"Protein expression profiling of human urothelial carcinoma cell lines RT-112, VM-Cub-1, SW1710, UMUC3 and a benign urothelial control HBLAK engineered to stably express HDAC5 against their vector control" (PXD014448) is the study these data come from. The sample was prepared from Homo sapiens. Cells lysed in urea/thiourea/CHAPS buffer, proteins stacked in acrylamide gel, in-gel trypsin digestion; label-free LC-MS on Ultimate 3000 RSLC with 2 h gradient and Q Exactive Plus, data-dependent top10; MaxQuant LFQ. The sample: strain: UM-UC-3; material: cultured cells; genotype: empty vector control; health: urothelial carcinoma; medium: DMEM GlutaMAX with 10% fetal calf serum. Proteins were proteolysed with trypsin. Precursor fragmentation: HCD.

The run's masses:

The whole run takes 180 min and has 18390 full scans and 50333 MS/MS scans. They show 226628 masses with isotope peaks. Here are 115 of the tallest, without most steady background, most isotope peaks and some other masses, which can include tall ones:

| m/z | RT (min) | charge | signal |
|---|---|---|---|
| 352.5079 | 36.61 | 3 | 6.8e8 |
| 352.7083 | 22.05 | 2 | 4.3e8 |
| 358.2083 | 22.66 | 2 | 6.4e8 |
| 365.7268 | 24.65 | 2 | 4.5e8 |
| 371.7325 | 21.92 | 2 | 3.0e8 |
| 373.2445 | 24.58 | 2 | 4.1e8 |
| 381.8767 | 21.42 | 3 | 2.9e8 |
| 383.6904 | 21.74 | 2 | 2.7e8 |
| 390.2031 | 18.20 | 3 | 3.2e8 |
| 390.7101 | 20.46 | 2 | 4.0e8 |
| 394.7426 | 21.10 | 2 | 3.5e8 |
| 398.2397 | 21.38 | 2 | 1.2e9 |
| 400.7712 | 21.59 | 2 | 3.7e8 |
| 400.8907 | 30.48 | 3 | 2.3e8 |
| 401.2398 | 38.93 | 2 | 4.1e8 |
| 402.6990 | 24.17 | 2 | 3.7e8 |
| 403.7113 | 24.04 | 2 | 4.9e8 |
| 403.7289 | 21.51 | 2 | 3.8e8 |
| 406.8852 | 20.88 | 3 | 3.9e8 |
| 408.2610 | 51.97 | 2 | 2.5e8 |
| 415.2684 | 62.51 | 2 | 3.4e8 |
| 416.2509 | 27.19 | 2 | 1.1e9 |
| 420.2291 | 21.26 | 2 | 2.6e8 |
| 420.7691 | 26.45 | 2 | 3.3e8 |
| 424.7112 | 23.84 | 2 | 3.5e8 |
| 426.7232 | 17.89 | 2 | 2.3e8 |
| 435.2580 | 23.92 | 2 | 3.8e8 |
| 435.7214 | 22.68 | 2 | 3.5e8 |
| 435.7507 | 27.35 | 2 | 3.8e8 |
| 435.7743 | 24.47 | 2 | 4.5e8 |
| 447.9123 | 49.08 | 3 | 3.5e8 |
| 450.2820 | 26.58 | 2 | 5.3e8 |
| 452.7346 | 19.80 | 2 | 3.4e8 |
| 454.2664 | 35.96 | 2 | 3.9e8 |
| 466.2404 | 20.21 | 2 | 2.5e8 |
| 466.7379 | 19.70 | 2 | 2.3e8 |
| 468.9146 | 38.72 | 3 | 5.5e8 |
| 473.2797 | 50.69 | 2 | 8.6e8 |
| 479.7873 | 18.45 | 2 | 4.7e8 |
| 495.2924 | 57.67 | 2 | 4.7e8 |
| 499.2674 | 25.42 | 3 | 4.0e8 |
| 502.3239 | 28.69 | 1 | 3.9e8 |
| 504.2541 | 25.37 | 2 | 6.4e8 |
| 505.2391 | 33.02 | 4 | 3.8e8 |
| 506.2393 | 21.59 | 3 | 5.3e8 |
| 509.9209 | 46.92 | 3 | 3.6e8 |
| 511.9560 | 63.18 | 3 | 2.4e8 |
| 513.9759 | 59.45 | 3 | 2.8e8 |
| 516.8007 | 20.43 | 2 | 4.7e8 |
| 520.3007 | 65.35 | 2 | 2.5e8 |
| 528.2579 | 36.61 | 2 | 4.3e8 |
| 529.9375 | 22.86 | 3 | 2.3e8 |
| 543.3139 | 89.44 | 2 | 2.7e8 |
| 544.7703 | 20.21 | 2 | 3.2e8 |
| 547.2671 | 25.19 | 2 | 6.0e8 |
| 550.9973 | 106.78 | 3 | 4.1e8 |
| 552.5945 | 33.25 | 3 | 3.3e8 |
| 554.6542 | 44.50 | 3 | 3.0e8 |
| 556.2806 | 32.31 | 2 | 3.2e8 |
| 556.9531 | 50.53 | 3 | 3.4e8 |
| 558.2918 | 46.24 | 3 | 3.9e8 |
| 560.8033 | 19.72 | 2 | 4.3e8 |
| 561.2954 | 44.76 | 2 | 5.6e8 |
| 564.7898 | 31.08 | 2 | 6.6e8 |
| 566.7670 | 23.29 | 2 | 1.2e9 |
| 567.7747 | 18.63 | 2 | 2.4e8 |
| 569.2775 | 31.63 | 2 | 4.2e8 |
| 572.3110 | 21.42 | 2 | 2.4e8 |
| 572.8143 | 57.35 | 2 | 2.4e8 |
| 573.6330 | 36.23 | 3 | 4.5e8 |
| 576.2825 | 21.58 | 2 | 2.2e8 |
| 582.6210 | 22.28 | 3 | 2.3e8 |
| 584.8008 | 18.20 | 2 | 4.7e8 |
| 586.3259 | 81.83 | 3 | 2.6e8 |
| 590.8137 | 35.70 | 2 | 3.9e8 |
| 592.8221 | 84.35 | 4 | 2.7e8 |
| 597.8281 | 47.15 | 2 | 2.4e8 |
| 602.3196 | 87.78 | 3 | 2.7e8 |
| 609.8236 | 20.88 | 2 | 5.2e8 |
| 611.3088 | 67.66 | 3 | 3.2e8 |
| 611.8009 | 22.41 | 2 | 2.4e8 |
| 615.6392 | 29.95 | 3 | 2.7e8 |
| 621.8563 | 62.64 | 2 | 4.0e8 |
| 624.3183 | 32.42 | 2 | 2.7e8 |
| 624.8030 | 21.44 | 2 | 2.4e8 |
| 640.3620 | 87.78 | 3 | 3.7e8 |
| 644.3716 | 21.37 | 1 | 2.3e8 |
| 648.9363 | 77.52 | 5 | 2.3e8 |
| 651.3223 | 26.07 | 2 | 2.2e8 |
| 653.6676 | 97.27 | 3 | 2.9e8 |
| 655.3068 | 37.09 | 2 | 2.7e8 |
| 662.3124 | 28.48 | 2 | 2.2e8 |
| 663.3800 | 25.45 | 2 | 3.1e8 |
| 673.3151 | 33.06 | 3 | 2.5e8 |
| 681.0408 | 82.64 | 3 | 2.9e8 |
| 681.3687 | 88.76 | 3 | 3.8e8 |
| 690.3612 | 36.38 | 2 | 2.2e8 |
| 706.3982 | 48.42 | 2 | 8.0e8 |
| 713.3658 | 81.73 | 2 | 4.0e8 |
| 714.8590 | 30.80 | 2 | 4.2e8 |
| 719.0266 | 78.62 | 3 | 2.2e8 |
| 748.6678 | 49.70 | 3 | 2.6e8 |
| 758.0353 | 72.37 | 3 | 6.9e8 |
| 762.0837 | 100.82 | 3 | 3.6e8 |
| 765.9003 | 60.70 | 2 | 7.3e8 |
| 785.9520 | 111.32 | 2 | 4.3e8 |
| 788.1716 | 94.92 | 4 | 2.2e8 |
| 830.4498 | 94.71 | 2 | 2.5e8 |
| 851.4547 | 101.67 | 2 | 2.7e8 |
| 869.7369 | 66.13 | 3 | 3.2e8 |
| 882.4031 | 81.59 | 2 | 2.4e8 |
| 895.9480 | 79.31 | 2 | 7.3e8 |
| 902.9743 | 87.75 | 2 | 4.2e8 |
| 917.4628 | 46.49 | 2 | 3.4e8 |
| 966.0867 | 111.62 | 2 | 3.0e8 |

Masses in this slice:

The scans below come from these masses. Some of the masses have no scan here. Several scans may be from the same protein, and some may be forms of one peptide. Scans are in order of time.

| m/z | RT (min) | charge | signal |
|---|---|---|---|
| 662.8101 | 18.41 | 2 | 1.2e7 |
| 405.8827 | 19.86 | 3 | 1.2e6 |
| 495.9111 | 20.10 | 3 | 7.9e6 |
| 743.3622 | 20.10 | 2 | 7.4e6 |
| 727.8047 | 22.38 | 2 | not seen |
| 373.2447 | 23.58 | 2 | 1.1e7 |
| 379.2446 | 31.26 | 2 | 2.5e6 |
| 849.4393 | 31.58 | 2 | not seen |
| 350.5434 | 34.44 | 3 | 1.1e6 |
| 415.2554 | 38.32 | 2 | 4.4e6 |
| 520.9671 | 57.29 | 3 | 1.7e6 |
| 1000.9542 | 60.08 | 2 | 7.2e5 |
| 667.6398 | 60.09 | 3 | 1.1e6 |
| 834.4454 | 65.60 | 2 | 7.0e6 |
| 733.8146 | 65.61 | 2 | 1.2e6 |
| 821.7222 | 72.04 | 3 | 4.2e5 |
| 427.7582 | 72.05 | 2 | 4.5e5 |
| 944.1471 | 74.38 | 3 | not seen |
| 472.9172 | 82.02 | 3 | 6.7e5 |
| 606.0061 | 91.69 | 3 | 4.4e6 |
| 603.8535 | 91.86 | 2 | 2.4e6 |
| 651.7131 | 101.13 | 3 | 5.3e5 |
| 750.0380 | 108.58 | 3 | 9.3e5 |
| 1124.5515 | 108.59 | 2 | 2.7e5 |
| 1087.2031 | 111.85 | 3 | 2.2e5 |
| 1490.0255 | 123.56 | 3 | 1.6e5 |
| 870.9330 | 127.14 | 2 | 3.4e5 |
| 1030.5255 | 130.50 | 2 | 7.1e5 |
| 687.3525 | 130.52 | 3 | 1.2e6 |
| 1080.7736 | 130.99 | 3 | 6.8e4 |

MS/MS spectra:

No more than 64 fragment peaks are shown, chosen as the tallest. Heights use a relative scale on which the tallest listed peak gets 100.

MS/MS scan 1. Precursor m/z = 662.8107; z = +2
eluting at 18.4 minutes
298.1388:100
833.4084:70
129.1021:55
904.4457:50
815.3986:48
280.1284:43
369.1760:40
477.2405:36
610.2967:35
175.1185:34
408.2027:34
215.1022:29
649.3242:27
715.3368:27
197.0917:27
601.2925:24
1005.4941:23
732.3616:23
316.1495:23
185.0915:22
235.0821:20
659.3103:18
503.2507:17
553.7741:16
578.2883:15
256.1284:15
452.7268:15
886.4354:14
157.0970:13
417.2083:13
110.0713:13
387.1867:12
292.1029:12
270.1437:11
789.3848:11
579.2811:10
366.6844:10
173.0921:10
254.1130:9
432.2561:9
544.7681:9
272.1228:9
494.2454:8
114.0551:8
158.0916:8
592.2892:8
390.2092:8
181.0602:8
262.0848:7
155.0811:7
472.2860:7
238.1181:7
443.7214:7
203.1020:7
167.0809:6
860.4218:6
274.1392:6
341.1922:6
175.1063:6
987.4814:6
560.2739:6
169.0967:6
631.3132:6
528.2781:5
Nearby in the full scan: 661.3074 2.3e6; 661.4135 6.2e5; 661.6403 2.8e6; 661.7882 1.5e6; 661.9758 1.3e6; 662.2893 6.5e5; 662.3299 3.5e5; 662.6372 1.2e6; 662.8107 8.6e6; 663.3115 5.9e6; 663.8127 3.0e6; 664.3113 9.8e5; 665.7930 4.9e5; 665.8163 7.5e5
Annotation: no assignments
Top candidate: no reliable match

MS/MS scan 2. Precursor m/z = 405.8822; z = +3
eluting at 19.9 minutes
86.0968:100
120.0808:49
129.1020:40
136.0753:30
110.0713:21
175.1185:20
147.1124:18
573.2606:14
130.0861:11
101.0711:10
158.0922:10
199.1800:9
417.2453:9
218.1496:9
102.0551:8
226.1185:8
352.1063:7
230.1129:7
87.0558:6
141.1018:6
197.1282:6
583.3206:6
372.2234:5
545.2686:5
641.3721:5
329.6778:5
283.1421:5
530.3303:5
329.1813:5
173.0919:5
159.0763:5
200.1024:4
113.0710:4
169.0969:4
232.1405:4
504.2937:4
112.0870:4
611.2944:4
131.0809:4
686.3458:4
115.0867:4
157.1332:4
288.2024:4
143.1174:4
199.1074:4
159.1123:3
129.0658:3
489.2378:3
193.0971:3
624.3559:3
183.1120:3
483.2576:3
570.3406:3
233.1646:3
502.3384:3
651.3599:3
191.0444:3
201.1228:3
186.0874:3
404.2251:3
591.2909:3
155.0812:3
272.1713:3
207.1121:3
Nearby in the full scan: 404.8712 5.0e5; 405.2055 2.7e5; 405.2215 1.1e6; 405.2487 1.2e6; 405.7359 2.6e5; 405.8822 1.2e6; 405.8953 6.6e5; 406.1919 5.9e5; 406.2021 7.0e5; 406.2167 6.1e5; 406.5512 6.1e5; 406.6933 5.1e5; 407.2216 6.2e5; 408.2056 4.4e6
Annotation: 86.10 -> L/I immonium; 101.07 -> a2; 112.09 -> R-NH3 immonium; 129.07 -> b2; 158.09 -> y1-NH3; 175.12 -> y1; 232.14 -> y2; 329.18 -> b4; 545.27 -> y5
Top candidate: GAVTGLTATPDGR - 0.90
Protein: WD repeat-containing protein 90 (WDR90, Q96KV7)
Apparently also in the isolation window: ASREEILAQAK/3 at m/z 405.89, with 147.11 -> y1; 159.08 -> b2; 218.15 -> y2; 417.25 -> y4; 530.33 -> y5; 573.26 -> b5; 686.35 -> b6

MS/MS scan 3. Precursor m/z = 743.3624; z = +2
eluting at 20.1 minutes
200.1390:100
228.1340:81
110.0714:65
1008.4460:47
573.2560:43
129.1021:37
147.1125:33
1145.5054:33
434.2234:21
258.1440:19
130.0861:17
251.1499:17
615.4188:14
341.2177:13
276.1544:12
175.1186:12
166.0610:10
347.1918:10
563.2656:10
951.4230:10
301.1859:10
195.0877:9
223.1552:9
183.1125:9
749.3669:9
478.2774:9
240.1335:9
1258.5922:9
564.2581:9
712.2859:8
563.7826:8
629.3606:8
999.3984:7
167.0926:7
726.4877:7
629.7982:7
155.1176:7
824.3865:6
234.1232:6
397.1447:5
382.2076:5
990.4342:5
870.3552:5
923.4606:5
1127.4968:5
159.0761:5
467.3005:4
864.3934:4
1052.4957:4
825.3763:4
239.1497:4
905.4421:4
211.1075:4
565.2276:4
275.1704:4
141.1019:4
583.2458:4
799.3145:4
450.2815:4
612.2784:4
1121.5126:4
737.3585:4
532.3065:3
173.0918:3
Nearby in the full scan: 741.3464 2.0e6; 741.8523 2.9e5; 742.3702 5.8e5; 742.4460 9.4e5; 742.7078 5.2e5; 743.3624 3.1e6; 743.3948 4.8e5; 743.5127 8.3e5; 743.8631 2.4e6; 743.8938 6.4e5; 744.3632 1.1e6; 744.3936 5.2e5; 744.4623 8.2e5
Annotation: 110.07 -> H immonium; 129.10 -> y1-H2O; 130.09 -> y1-NH3; 147.11 -> y1; 159.08 -> int SA; 167.09 -> int HG-CO; 195.09 -> int HG; 200.14 -> a2; 211.11 -> b2-NH3; 223.16 -> int IH-CO; 228.13 -> b2; 251.15 -> int IH; 258.14 -> y2-H2O; 276.15 -> y2; 341.22 -> b3; 347.19 -> y3; 397.14 -> int HGSD; 434.22 -> y4; 450.28 -> a4; 478.28 -> b4; 563.27 -> y5; 573.26 -> y11^2+; 629.80 -> y12^2+; 737.36 -> b7; 749.37 -> y7; 824.39 -> b8; 864.39 -> y8; 905.44 -> b9-H2O; 923.46 -> b9; 951.42 -> y9; 990.43 -> y10-H2O; 1008.45 -> y10; 1052.50 -> b10; 1121.51 -> b11-H2O; 1127.50 -> y11-H2O; 1145.51 -> y11; 1258.59 -> y12
Top candidate: NIIHGSDSVESAEK - 0.99
Protein: Nucleoside diphosphate kinase A (NME1, P15531)

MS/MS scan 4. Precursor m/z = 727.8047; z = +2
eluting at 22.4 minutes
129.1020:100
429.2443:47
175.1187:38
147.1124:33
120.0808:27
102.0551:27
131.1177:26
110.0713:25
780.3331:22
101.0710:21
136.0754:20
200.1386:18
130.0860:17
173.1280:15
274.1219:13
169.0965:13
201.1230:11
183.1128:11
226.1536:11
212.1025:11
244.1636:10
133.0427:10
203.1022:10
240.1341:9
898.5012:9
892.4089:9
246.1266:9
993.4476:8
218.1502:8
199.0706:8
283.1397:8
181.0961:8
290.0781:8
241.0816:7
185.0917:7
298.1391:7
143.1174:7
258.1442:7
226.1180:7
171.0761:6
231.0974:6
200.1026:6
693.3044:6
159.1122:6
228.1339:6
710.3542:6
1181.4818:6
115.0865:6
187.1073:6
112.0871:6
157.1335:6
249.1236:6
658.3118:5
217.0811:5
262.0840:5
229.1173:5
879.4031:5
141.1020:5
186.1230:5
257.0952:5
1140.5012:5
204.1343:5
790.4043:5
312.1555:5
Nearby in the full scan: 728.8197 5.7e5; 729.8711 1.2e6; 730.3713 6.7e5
Annotation: 102.06 -> E immonium; 120.08 -> F immonium; 129.10 -> y1-H2O; 130.09 -> y1-NH3; 133.04 -> C(cam) immonium; 147.11 -> y1; 200.14 -> y2-H2O; 201.12 -> y2-NH3; 218.15 -> y2; 246.13 -> a2; 274.12 -> b2; 283.14 -> int PNA; 429.24 -> y4; 658.31 -> y6; 892.41 -> y8; 1181.48 -> y10
Top candidate: LC[+57.0215]EC[+57.0215]SFNDPNAK - 0.99
Protein: Zinc finger RNA-binding protein (ZFR, Q96KR1)

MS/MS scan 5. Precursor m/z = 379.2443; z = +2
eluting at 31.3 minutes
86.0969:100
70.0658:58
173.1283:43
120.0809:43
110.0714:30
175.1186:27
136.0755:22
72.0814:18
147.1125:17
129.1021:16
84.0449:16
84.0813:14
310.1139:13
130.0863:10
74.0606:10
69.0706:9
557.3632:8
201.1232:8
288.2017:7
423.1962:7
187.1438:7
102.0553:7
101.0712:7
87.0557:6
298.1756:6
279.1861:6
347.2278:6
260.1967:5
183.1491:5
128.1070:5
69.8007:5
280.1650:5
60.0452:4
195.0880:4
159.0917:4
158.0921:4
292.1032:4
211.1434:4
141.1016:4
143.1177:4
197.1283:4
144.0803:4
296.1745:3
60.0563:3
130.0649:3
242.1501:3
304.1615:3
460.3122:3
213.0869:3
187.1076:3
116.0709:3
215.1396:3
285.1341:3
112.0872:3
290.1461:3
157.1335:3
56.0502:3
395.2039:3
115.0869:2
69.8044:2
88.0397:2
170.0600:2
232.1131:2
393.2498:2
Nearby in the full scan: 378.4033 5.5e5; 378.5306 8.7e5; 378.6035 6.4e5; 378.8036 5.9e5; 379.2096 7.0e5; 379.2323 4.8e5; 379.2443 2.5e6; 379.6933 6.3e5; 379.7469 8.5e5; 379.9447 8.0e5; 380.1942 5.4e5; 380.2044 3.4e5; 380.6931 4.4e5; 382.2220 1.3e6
Annotation: 60.05 -> a1; 70.07 -> P immonium; 84.08 -> K-NH3 immonium; 86.10 -> L/I immonium; 129.10 -> y1-H2O; 130.09 -> y1-NH3; 147.11 -> y1; 173.13 -> a2; 183.15 -> int IP-CO; 201.12 -> b2; 211.14 -> int IP; 260.20 -> y2; 279.19 -> y5^2+; 280.17 -> b3-H2O; 298.18 -> b3; 347.23 -> y3; 393.25 -> b4-H2O; 460.31 -> y4; 557.36 -> y5
Top candidate: SIPLSIK - 0.85 / something unlisted - 0.15
Protein: (E3-independent) E2 ubiquitin-conjugating enzyme (UBE2O, Q9C0C9) (or a close relative)

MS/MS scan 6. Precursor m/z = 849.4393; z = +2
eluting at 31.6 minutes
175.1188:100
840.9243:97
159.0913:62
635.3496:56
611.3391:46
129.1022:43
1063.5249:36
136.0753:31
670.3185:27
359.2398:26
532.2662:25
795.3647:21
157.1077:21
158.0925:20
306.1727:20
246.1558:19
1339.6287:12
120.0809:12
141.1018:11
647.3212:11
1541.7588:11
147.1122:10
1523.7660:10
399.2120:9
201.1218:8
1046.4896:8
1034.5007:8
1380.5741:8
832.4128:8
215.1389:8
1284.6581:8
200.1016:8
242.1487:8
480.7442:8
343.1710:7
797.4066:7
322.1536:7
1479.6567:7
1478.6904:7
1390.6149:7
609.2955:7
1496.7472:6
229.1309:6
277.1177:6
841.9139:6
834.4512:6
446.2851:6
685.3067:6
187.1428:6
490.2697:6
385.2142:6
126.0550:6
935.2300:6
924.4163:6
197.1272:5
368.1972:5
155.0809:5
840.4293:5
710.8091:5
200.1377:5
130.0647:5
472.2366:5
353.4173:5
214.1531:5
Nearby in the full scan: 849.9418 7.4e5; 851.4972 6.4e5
Annotation: 120.08 -> F immonium; 157.11 -> y1-H2O; 158.09 -> y1-NH3; 175.12 -> y1; 229.13 -> y2-NH3; 246.16 -> y2; 277.12 -> int FE; 343.17 -> b3; 359.24 -> y3; 368.20 -> b7^2+; 532.27 -> b10^2+; 635.35 -> y5; 647.32 -> b6-NH3; 670.32 -> b12^2+; 834.45 -> b8; 840.43 -> parent-H2O^2+; 840.92 -> parent-NH3^2+; 1046.49 -> b10-NH3; 1063.52 -> b10; 1284.66 -> y11; 1339.63 -> b12; 1523.77 -> b14; 1541.76 -> y14
Top candidate: RGEAHLAVNDFELAR - 0.99
Protein: Peptidyl-prolyl cis-trans isomerase FKBP4 (FKBP4, Q02790)

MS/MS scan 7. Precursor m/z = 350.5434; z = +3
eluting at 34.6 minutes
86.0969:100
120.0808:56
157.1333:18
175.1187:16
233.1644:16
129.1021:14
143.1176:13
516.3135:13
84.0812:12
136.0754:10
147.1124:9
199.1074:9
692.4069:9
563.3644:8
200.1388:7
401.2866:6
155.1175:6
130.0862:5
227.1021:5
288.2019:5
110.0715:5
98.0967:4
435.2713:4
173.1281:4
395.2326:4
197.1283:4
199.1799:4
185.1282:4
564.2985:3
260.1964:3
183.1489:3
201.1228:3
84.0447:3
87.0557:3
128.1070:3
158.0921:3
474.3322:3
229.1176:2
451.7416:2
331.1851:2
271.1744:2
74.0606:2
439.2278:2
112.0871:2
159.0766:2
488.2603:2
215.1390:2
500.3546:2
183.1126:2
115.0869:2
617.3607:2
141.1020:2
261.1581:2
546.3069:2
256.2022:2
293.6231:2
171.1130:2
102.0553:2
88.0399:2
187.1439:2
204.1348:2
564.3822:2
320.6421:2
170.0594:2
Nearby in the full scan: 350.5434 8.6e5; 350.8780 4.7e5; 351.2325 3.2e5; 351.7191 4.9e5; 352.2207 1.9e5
Annotation: 74.06 -> y1^2+; 84.04 -> E-H2O immonium; 84.08 -> K-NH3 immonium; 86.10 -> L/I immonium; 102.06 -> E immonium; 112.09 -> R-NH3 immonium; 120.08 -> F immonium; 129.10 -> y1-H2O; 130.09 -> y1-NH3; 147.11 -> y1; 199.11 -> int PE-CO; 200.14 -> y3-NH3^2+; 227.10 -> int PE; 233.16 -> a2; 261.16 -> b2; 395.23 -> y6^2+; 563.36 -> y4; 692.41 -> y5
Top candidate: FIPEFIRK - 0.95
Protein: Dolichol-phosphate mannosyltransferase subunit 1 (DPM1, O60762)

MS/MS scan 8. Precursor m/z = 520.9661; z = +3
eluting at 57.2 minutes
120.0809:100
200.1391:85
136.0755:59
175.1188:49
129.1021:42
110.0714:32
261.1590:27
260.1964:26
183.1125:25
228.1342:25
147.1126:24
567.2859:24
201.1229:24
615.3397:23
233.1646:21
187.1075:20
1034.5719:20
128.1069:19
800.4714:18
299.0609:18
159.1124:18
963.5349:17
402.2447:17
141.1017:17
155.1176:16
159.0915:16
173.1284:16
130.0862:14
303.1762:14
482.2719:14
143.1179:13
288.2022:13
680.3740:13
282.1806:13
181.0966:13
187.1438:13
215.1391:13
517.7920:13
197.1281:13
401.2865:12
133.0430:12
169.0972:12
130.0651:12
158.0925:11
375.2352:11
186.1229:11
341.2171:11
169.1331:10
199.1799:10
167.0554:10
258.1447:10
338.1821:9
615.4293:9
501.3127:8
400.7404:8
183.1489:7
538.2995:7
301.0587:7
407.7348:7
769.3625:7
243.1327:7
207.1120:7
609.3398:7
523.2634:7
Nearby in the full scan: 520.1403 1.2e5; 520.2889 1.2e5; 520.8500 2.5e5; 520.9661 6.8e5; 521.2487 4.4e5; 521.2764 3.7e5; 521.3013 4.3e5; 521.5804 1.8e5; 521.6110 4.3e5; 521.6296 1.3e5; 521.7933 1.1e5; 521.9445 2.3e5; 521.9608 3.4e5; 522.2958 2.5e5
Annotation: 136.08 -> Y immonium; 158.09 -> y1-NH3; 175.12 -> y1; 200.14 -> a2; 228.13 -> b2; 258.14 -> int SVA; 303.18 -> y3; 341.22 -> b3; 400.74 -> y7^2+; 402.24 -> y4; 482.27 -> y8^2+; 501.31 -> y5; 517.79 -> y9^2+; 800.47 -> y7; 963.53 -> y8; 1034.57 -> y9
Top candidate: NLLSVAYK[+57.0215]NVVGAR - 0.75 / something unlisted - 0.25
Protein: 14-3-3 protein beta/alpha (YWHAB, P31946) (or a close relative), if the peptide is right

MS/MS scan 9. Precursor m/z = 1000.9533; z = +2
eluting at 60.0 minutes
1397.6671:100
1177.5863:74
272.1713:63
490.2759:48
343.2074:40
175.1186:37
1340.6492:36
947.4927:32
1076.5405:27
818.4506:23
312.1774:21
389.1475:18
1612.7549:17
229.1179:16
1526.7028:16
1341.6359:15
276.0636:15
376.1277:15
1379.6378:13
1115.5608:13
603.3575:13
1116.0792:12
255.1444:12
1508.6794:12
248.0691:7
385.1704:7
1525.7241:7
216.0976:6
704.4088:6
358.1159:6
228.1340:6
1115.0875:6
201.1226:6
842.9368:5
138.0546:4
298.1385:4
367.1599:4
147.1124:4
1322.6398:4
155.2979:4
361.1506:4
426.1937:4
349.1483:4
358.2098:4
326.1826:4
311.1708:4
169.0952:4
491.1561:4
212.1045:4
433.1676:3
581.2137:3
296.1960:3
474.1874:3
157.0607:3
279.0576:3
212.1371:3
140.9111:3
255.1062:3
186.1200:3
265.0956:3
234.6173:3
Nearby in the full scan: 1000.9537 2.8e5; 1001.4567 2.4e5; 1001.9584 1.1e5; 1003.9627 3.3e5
Annotation: 169.10 -> int AP; 175.12 -> y1; 201.12 -> a2; 216.10 -> int SQ; 229.12 -> b2; 248.07 -> int C[+57.0215]S; 255.14 -> y2-NH3; 272.17 -> y2; 276.06 -> int DC[+57.0215]; 326.18 -> y3-NH3; 343.21 -> y3; 349.15 -> int QGY; 358.12 -> int C[+57.0215]SQ-H2O; 361.15 -> a3; 376.13 -> int C[+57.0215]SQ; 389.15 -> b3; 490.28 -> y4; 491.16 -> int DC[+57.0215]SQ; 603.36 -> y5; 704.41 -> y6; 818.45 -> y7; 947.49 -> y8; 1076.54 -> y9; 1177.59 -> y10; 1322.64 -> y11-H2O; 1340.65 -> y11; 1397.67 -> y12; 1525.72 -> y13; 1612.75 -> y14
Top candidate: LDC[+57.0215]SQGYTEENTIFAPR - 0.99
Protein: Protein PBDC1 (PBDC1, Q9BVG4)

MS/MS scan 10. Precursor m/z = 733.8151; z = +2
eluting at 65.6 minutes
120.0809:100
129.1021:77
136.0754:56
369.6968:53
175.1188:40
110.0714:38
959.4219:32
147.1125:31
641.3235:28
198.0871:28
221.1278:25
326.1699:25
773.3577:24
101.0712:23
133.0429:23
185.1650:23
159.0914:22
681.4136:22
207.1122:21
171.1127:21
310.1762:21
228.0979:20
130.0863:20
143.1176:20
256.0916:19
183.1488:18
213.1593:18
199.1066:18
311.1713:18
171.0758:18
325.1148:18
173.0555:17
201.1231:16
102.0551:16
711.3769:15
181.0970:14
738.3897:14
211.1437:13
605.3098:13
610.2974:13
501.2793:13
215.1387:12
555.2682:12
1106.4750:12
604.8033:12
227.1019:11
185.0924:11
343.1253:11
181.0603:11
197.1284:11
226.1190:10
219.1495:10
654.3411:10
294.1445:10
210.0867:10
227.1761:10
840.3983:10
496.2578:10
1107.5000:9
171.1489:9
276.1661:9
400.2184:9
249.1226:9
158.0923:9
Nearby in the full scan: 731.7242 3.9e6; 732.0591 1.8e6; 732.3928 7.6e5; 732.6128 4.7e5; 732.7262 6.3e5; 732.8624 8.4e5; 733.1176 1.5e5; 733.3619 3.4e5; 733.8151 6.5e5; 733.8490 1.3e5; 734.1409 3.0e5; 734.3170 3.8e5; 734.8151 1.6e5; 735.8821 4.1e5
Annotation: 102.06 -> E immonium; 120.08 -> F immonium; 129.10 -> y1-H2O; 130.09 -> y1-NH3; 136.08 -> Y immonium; 147.11 -> y1; 159.09 -> W immonium; 173.06 -> b2; 256.09 -> b3-H2O; 310.18 -> y2; 343.13 -> b4-H2O; 496.26 -> y3; 610.30 -> y5; 773.36 -> y6; 959.42 -> y8
Top candidate: DGTSFGEYGGWYK - 0.99
Protein: Kinesin light chain 1 (KLC1, Q07866)

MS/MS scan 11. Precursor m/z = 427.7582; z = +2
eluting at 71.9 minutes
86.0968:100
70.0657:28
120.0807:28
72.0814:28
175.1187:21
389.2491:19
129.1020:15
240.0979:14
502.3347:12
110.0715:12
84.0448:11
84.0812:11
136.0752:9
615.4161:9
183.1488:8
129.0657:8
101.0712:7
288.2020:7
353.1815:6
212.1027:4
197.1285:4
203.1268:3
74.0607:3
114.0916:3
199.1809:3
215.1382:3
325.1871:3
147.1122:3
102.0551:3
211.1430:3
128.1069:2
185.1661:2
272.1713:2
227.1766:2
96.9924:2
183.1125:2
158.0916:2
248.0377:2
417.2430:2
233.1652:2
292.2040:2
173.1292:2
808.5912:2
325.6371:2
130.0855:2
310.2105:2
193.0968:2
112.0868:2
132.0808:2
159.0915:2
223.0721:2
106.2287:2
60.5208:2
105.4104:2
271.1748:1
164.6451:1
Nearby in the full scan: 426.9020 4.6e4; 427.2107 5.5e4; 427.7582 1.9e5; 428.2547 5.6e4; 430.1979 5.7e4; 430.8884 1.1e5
Annotation: 74.06 -> T immonium; 84.04 -> a1; 86.10 -> L/I immonium; 101.07 -> Q immonium; 112.09 -> R-NH3 immonium; 158.09 -> y1-NH3; 175.12 -> y1; 197.13 -> int LT-H2O; 199.18 -> int LL-CO; 212.10 -> a2; 215.14 -> int LT; 223.07 -> b2-NH3; 227.18 -> int LL; 240.10 -> b2; 271.17 -> y2-NH3; 288.20 -> y2; 325.19 -> a3; 353.18 -> b3; 389.25 -> y3; 502.33 -> y4; 615.42 -> y5
Top candidate: [-17.0265]-QQLLTLR - 0.95
Protein: Pachytene checkpoint protein 2 homolog (TRIP13, Q15645) (or a close relative)

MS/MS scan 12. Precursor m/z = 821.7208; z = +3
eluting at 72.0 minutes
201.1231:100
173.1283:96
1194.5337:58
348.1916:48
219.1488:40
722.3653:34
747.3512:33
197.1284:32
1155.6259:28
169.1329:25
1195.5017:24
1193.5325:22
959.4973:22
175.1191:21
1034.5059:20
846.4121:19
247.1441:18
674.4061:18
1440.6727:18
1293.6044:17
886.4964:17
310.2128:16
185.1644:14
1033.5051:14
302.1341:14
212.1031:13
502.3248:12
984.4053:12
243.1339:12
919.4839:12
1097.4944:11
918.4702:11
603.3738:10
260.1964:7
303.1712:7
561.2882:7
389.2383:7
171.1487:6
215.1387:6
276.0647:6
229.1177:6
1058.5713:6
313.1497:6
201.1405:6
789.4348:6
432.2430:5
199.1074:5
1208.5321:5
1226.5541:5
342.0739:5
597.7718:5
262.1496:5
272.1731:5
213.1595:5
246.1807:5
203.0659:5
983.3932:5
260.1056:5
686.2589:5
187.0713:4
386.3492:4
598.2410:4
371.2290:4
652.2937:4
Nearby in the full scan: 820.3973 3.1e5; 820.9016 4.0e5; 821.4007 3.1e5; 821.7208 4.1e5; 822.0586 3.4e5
Annotation: 246.18 -> y2; 313.15 -> b4-H2O; 432.24 -> y4; 561.29 -> y5; 747.35 -> y7; 846.41 -> y8; 959.50 -> y9; 1058.57 -> y10; 1155.63 -> y11
Top candidate: VGSSSSESC[+57.0215]AQDLPVLVGEEGEVK - 0.90
Protein: Protein SCAF11 (SCAF11, Q99590)
Apparently also in the isolation window: TVFVC[+57.0215]DEDATLELK/2 at m/z 820.39, with 201.12 -> b2; 260.20 -> y2; 348.19 -> b3; 389.24 -> y3; 502.32 -> y4; 603.37 -> y5; 674.41 -> y6; 789.43 -> y7; 918.47 -> y8; 1033.51 -> y9; 1193.53 -> y10

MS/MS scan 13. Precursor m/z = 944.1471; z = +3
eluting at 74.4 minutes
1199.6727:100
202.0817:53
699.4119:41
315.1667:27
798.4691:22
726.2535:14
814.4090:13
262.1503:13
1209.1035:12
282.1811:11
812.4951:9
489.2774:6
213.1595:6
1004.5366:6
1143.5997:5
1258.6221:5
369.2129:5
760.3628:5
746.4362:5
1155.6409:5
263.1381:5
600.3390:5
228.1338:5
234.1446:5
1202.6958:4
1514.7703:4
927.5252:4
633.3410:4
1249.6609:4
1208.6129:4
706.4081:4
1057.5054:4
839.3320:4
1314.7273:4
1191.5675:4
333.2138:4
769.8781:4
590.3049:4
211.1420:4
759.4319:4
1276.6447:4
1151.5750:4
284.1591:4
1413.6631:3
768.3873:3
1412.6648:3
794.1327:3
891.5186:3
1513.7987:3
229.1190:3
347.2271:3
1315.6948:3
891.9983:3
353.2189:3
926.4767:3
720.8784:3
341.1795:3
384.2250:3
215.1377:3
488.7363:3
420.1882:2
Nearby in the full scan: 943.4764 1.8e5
Annotation: 202.08 -> b2; 315.17 -> b3; 333.21 -> y3; 706.41 -> y6; 1004.54 -> y9; 1151.58 -> y20^2+; 1209.10 -> y21^2+; 1258.62 -> y22^2+
Top candidate: SNLVDN[+0.9840]TNQVEVLQRDPNSPLYSVK - 0.15 / SNLVDNTN[+0.9840]QVEVLQRDPNSPLYSVK - 0.15 / something unlisted - 0.70
Protein: ATP-dependent RNA helicase DDX19A (DDX19A, Q9NUU7) (or a close relative), if the peptide is right

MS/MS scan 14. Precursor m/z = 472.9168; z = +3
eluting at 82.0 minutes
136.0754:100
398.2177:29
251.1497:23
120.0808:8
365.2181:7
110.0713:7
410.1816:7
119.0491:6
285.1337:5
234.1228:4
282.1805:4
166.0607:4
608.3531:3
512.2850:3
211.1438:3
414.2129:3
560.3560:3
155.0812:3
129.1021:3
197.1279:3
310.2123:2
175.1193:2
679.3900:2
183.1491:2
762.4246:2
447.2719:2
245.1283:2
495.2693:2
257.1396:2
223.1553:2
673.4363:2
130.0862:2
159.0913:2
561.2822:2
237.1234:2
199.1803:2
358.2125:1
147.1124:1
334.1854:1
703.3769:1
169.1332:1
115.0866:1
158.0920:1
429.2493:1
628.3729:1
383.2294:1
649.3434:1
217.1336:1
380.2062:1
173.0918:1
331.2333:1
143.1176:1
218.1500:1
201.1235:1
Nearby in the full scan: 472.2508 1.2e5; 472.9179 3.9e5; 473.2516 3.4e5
Annotation: 129.10 -> y1-H2O; 130.09 -> y1-NH3; 147.11 -> y1; 159.09 -> W immonium; 201.12 -> y2-NH3; 218.15 -> y2; 331.23 -> y3; 649.34 -> y12-H2O^2+; 703.38 -> y6
Top candidate: TTPATELDAWLAK - 0.90
Protein: UPF0696 protein C11orf68 (C11orf68, Q9H3H3)

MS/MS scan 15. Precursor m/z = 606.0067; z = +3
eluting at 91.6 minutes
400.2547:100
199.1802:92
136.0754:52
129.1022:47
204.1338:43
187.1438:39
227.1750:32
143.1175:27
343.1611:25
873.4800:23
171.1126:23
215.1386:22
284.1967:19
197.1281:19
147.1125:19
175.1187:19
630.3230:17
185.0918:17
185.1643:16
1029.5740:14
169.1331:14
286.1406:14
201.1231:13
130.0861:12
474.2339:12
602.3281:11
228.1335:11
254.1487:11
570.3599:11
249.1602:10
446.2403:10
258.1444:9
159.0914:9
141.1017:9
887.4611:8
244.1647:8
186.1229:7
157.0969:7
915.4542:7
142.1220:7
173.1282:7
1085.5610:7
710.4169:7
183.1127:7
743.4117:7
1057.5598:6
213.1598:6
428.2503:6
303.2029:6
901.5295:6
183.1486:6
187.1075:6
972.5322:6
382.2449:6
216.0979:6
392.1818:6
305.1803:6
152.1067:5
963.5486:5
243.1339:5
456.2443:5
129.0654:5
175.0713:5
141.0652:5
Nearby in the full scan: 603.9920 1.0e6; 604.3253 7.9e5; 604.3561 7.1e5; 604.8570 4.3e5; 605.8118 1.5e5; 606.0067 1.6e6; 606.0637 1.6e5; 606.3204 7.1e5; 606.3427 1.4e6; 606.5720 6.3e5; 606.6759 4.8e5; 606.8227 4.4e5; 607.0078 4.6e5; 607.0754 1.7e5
Annotation: 129.10 -> y1-H2O; 130.09 -> y1-NH3; 136.08 -> Y immonium; 143.12 -> a1; 147.11 -> y1; 152.11 -> y3^2+; 171.11 -> b1; 186.12 -> y2-H2O; 187.11 -> y2-NH3; 204.13 -> y2; 228.13 -> int GLG; 254.15 -> int PVG; 284.20 -> b2; 286.14 -> int LGD; 303.20 -> y3; 343.16 -> int GLGD; 382.24 -> y4-H2O; 400.25 -> y4; 570.36 -> y6
Top candidate: [+57.0215]-ILGLGDLGVYGMGIPVGK - 0.25 / something unlisted - 0.75
Protein: NAD-dependent malic enzyme, mitochondrial (ME2, P23368), if the peptide is right

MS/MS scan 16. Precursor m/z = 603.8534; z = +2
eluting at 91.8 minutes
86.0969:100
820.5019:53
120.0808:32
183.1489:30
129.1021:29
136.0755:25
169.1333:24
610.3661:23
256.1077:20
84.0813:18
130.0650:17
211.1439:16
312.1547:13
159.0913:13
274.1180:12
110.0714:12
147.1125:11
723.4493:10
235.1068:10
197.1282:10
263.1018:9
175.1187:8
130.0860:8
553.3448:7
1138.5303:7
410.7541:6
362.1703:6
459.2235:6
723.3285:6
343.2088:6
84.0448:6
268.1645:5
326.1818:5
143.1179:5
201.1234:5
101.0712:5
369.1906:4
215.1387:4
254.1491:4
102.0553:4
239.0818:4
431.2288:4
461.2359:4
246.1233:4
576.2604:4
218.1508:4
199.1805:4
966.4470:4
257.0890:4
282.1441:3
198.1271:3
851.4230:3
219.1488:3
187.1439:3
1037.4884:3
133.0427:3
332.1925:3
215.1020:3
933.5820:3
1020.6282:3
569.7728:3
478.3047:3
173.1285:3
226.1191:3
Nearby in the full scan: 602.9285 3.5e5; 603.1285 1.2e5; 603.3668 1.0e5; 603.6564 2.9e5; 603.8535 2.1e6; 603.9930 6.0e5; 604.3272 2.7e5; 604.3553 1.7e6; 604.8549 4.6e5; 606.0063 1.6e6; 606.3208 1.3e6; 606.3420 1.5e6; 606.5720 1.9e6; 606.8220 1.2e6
Annotation: 86.10 -> L/I immonium; 159.09 -> W immonium; 173.13 -> int SI-CO; 175.12 -> y1; 183.15 -> int IP-CO; 201.12 -> int SI; 211.14 -> int IP; 246.12 -> a2; 256.11 -> b2-H2O; 268.16 -> int PLG; 274.12 -> b2; 326.18 -> y3-NH3; 343.21 -> y3; 369.19 -> b3-H2O; 410.75 -> y8^2+; 478.30 -> int PLGPI; 553.34 -> y5; 610.37 -> y6; 723.45 -> y7; 820.50 -> y8; 933.58 -> y9
Top candidate: WSIPLGPIPAR - 0.99
Protein: Interleukin-13 receptor subunit alpha-2 (IL13RA2, Q14627)

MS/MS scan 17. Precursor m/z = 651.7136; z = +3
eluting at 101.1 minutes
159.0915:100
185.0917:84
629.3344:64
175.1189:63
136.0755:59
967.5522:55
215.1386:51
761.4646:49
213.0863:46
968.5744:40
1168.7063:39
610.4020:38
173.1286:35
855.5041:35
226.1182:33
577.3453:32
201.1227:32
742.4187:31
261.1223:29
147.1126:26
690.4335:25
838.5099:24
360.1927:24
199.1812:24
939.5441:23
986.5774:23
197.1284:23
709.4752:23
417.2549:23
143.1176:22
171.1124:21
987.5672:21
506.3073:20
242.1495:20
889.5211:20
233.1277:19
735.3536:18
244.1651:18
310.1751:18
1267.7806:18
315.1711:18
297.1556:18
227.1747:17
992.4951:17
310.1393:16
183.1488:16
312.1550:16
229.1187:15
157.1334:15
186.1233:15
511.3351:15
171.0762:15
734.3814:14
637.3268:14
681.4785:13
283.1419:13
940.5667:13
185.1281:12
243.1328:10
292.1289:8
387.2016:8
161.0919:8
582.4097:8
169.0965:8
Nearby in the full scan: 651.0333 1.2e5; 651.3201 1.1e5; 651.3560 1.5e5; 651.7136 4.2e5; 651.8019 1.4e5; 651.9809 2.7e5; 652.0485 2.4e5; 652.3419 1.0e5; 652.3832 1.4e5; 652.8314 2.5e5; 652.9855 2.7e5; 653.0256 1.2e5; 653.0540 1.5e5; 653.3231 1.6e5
Annotation: 175.12 -> y1; 297.16 -> int PQA; 506.31 -> y4; 511.34 -> b4; 577.35 -> y5; 582.41 -> a5; 610.40 -> b5; 681.48 -> a6; 690.43 -> y6; 709.48 -> b6; 761.46 -> y7; 838.51 -> b7; 889.52 -> y8; 967.55 -> b8; 986.58 -> y9
Top candidate: RLLQVVEEPQALAAFLR - 0.99
Protein: Glutamate-rich WD repeat-containing protein 1 (GRWD1, Q9BQ67)

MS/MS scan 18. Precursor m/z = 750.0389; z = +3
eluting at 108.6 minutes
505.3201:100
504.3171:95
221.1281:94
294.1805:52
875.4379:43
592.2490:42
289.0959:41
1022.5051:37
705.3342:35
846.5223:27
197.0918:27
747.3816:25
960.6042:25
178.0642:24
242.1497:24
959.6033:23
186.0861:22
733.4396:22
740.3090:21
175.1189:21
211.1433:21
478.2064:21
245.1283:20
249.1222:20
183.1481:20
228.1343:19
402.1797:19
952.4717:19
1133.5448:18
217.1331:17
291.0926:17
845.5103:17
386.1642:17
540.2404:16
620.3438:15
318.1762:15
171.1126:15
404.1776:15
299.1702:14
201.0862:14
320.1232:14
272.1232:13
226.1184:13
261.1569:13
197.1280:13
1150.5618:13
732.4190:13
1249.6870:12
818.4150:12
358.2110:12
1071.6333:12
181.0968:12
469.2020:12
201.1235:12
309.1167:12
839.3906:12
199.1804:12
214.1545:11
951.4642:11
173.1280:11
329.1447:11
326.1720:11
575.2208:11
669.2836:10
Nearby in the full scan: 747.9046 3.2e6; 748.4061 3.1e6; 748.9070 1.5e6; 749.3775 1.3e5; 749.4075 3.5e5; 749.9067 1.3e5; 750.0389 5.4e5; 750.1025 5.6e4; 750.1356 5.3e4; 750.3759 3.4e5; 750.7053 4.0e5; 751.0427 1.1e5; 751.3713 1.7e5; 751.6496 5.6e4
Annotation: 197.09 -> b2-H2O; 261.16 -> y2; 272.12 -> int AEA; 299.17 -> int AVQ; 318.18 -> y3; 329.14 -> b3; 386.16 -> b4; 469.20 -> b5-H2O; 478.21 -> y4; 540.24 -> b6-H2O; 575.22 -> y5-NH3; 592.25 -> y5; 669.28 -> b7-H2O; 705.33 -> y6; 818.42 -> y7; 839.39 -> b9-H2O; 875.44 -> y8; 1022.51 -> y9; 1133.54 -> y10-NH3; 1150.56 -> y10
Top candidate: [+42.0106]-TANGTAEAVQIQFGLINC[+57.0215]GNK - 0.99
Protein: Fascin (FSCN1, Q16658)

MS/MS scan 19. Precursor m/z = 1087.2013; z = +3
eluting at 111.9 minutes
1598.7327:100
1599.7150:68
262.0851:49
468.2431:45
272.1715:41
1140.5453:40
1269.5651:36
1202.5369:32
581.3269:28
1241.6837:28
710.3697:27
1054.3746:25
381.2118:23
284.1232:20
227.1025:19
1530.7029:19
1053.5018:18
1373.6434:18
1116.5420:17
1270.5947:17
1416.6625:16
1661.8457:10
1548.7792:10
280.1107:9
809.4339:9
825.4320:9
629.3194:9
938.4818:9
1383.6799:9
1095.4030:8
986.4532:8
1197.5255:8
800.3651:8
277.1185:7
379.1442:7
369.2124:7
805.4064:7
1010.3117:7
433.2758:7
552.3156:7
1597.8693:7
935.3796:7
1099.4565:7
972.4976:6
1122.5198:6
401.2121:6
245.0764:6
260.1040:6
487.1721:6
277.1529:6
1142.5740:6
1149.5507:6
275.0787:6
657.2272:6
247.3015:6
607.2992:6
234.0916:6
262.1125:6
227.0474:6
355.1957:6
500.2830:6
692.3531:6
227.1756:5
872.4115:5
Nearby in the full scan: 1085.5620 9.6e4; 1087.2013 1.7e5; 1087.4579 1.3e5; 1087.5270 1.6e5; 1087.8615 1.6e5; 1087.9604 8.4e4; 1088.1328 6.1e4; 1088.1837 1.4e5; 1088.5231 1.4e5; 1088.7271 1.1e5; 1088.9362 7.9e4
Annotation: 272.17 -> y2; 284.12 -> int PEG; 401.21 -> y3; 500.28 -> y4; 552.32 -> b4; 607.30 -> b10^2+; 629.32 -> y5; 692.35 -> b12-H2O^2+; 825.43 -> b6; 872.41 -> y7; 972.50 -> b7; 986.45 -> y8; 1116.54 -> b9; 1202.54 -> y10; 1383.68 -> b12-H2O; 1548.78 -> b13; 1598.73 -> y14; 1661.85 -> b14
Top candidate: KFYLC[+57.0215]LFSGPSTFIPEGLSENQDEVEPR - 0.90
Protein: 18S rRNA (guanine-N(7))-methyltransferase (BUD23, O43709)

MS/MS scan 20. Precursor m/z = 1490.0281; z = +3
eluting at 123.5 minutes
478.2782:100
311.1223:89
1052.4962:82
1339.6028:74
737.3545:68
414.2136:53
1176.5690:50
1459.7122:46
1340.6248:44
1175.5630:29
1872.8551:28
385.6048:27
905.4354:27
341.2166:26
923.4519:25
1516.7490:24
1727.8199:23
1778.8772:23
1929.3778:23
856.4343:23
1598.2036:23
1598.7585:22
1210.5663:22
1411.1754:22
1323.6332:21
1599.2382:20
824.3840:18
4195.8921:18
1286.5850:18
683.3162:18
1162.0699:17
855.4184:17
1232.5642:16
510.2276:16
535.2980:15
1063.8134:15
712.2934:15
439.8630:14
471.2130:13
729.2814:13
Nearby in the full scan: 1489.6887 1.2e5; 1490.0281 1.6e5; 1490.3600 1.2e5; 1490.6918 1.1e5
Annotation: 311.12 -> y2; 341.22 -> b3; 414.21 -> int NWI; 471.21 -> int WFH; 478.28 -> b4; 535.30 -> b5; 737.35 -> b7; 824.38 -> b8; 855.42 -> b16^2+; 905.44 -> b9-H2O; 923.45 -> b9; 1052.50 -> b10; 1175.56 -> b21^2+; 1210.57 -> b12; 1339.60 -> b13; 1516.75 -> b27^2+
Top candidate: NIIHGSDSVESAEKEIGLWFHPEELVDYTSC[+57.0215]AQNWIYE as its M+2 isotope - 0.55 / NIIHGSDSVESAEKEIGLWFHPEELVDYTSC[+57.0215]AQN[+0.9840]WIYE as its M+1 isotope - 0.30 / NIIHGSDSVESAEKEIGLWFHPEELVDYTSC[+57.0215]AQ[+0.9840]NWIYE as its M+1 isotope - 0.05
Protein: Nucleoside diphosphate kinase A (NME1, P15531)

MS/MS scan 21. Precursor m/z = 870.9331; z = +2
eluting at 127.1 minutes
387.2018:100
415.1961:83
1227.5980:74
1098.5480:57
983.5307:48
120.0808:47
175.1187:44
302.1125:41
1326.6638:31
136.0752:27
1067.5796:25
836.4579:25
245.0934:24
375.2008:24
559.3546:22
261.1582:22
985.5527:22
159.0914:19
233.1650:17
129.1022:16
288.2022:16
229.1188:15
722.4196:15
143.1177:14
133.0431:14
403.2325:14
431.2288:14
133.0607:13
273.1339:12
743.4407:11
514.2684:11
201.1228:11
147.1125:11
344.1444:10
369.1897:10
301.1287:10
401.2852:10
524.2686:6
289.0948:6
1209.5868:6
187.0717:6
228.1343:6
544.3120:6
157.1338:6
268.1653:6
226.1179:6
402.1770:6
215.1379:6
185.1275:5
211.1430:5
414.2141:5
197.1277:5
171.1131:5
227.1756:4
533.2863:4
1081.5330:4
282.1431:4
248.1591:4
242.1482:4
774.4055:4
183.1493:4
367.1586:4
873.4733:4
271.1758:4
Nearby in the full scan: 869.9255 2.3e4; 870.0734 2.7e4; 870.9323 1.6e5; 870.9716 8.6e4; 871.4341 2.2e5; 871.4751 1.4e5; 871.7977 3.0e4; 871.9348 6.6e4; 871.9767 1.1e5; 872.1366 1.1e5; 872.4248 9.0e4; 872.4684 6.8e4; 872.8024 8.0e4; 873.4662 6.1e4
Annotation: 120.08 -> F immonium; 136.08 -> Y immonium; 143.12 -> int GI-CO; 171.11 -> int GI; 175.12 -> y1; 197.13 -> int TL-H2O; 201.12 -> int VE-CO; 215.14 -> int TL; 227.18 -> int LL; 229.12 -> int VE; 245.09 -> b2; 271.18 -> y2-NH3; 288.20 -> y2; 302.11 -> b3; 344.14 -> int VED; 387.20 -> a4; 401.29 -> y3; 415.20 -> b4; 514.27 -> b5; 559.35 -> y5; 722.42 -> y6; 836.46 -> y7; 983.53 -> y8; 1081.53 -> y9-NH3; 1098.55 -> y9; 1209.59 -> y10-H2O; 1227.60 -> y10; 1326.66 -> y11
Top candidate: FN[-17.0265]GIVEDFNYGTLLR - 0.75 / something unlisted - 0.25
Protein: Protein PBDC1 (PBDC1, Q9BVG4), if the peptide is right

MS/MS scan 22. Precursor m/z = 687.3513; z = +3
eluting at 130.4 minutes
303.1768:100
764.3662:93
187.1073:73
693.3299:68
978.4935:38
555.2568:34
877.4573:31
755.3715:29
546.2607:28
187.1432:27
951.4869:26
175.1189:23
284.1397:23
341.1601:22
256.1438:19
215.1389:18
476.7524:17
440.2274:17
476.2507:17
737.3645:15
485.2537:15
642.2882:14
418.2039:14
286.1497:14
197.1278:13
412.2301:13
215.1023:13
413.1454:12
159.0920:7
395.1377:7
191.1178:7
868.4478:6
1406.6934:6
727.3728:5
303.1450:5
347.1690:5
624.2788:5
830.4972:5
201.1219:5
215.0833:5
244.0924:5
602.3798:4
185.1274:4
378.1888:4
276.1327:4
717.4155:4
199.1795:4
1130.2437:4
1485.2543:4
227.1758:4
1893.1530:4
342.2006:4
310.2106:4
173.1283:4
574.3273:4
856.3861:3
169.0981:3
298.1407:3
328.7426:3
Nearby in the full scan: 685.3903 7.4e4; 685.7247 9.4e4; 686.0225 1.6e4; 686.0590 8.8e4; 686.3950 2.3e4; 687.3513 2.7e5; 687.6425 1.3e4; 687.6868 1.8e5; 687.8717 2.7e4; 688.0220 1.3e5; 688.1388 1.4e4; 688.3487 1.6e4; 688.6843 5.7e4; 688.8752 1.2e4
Annotation: 159.09 -> W immonium; 173.13 -> int SL-CO; 175.12 -> y1; 185.13 -> int LA; 187.11 -> a2; 187.14 -> int IT-CO; 197.13 -> int VP; 199.18 -> int LI-CO; 201.12 -> int SL; 215.10 -> b2; 215.14 -> int IT; 227.18 -> int LI; 244.09 -> int QD; 256.14 -> int PW-CO; 276.13 -> int FQ; 284.14 -> int PW; 286.15 -> y2-NH3; 303.18 -> y2; 341.16 -> int PWG; 347.17 -> y5^2+; 418.20 -> y3; 440.23 -> int VPWG; 546.26 -> y4; 555.26 -> b5; 642.29 -> int PWGVDS; 693.33 -> y5; 764.37 -> y6; 856.39 -> b8; 877.46 -> y7; 978.49 -> y8
Top candidate: DVPWGVDSLITLAFQDQR - 0.99
Protein: Fascin (FSCN1, Q16658)

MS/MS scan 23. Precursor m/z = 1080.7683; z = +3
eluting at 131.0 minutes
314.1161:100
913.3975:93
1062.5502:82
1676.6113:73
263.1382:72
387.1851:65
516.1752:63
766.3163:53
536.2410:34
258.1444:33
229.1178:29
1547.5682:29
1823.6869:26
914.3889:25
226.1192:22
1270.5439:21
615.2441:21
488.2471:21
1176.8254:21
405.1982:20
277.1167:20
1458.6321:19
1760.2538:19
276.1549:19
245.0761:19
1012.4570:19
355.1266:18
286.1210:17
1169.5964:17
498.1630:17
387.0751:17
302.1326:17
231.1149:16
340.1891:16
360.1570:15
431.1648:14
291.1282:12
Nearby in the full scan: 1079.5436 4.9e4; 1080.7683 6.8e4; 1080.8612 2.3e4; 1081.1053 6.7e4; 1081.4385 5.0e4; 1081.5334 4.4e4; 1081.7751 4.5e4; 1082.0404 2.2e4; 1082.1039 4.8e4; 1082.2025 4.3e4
Annotation: 229.12 -> int VE; 245.08 -> int DE; 258.14 -> y2-H2O; 276.15 -> y2; 277.12 -> int EF; 286.12 -> a3; 302.13 -> int VSD; 314.12 -> b3; 360.16 -> int VEM; 387.19 -> y3-H2O; 405.20 -> y3; 498.16 -> b5-H2O; 516.18 -> b5; 536.24 -> y4; 615.24 -> b6; 913.40 -> y7; 1012.46 -> y8; 1270.54 -> y10; 1547.57 -> b13; 1676.61 -> b14; 1823.69 -> b15
Top candidate: C[+39.9949]AVSDVEMQEHYDEFFEEVFTEMEEK - 0.70 / something unlisted - 0.30
Protein: Splicing factor U2AF 35 kDa subunit (U2AF1, Q01081), if the peptide is right

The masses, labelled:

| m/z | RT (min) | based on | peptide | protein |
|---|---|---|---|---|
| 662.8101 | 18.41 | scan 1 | no label | - |
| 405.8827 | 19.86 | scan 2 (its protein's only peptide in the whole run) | GAVTGLTATPDGR | WDR90 (rests on one peptide) |
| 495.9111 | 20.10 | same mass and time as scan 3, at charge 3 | NIIHGSDSVESAEK | NME1 |
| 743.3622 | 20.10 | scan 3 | NIIHGSDSVESAEK | NME1 |
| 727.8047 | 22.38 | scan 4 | LC[+57.0215]EC[+57.0215]SFNDPNAK | ZFR |
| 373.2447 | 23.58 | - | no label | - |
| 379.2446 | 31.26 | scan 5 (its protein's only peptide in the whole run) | SIPLSIK | UBE2O (or a close relative) (rests on one peptide) |
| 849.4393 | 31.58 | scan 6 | RGEAHLAVNDFELAR | FKBP4 |
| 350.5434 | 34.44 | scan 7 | FIPEFIRK | DPM1 |
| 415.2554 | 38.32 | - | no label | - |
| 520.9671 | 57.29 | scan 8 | NLLSVAYK[+57.0215]NVVGAR (uncertain) | YWHAB (or a close relative), if the peptide is right |
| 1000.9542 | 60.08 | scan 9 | LDC[+57.0215]SQGYTEENTIFAPR | PBDC1 |
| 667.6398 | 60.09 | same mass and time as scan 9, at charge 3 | LDC[+57.0215]SQGYTEENTIFAPR | PBDC1 |
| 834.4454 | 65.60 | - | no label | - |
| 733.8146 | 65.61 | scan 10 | DGTSFGEYGGWYK | KLC1 |
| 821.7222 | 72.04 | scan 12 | VGSSSSESC[+57.0215]AQDLPVLVGEEGEVK | SCAF11 |
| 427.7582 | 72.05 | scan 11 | [-17.0265]-QQLLTLR | TRIP13 (or a close relative) |
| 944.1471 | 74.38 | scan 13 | SNLVDN[+0.9840]TNQVEVLQRDPNSPLYSVK (only a guess) | DDX19A (or a close relative), if the peptide is right |
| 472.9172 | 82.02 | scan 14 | TTPATELDAWLAK | C11orf68 |
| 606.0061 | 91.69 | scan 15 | [+57.0215]-ILGLGDLGVYGMGIPVGK (only a guess) | ME2, if the peptide is right |
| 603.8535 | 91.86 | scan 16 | WSIPLGPIPAR | IL13RA2 |
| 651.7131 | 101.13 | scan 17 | RLLQVVEEPQALAAFLR | GRWD1 |
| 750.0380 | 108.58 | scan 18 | [+42.0106]-TANGTAEAVQIQFGLINC[+57.0215]GNK | FSCN1 |
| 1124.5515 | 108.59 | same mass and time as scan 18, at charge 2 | [+42.0106]-TANGTAEAVQIQFGLINC[+57.0215]GNK | FSCN1 |
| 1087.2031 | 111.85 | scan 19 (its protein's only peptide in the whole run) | KFYLC[+57.0215]LFSGPSTFIPEGLSENQDEVEPR | BUD23 (rests on one peptide) |
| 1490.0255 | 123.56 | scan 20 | NIIHGSDSVESAEKEIGLWFHPEELVDYTSC[+57.0215]AQNWIYE as its M+2 isotope (uncertain) | NME1 |
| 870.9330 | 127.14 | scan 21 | FN[-17.0265]GIVEDFNYGTLLR (uncertain) | PBDC1, if the peptide is right |
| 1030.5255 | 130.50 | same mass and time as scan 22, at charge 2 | DVPWGVDSLITLAFQDQR | FSCN1 |
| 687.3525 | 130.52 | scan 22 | DVPWGVDSLITLAFQDQR | FSCN1 |
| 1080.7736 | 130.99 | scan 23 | C[+39.9949]AVSDVEMQEHYDEFFEEVFTEMEEK (uncertain) | U2AF1, if the peptide is right |

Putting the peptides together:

- Scans 3 and 20: 2 peptides of Nucleoside diphosphate kinase A (NME1, P15531). These scans cover residues 115-152 of its 152 residues.
- Scans 18 and 22: 2 peptides of Fascin (FSCN1, Q16658). These scans cover residues 2-22 and 168-185 of its 493 residues.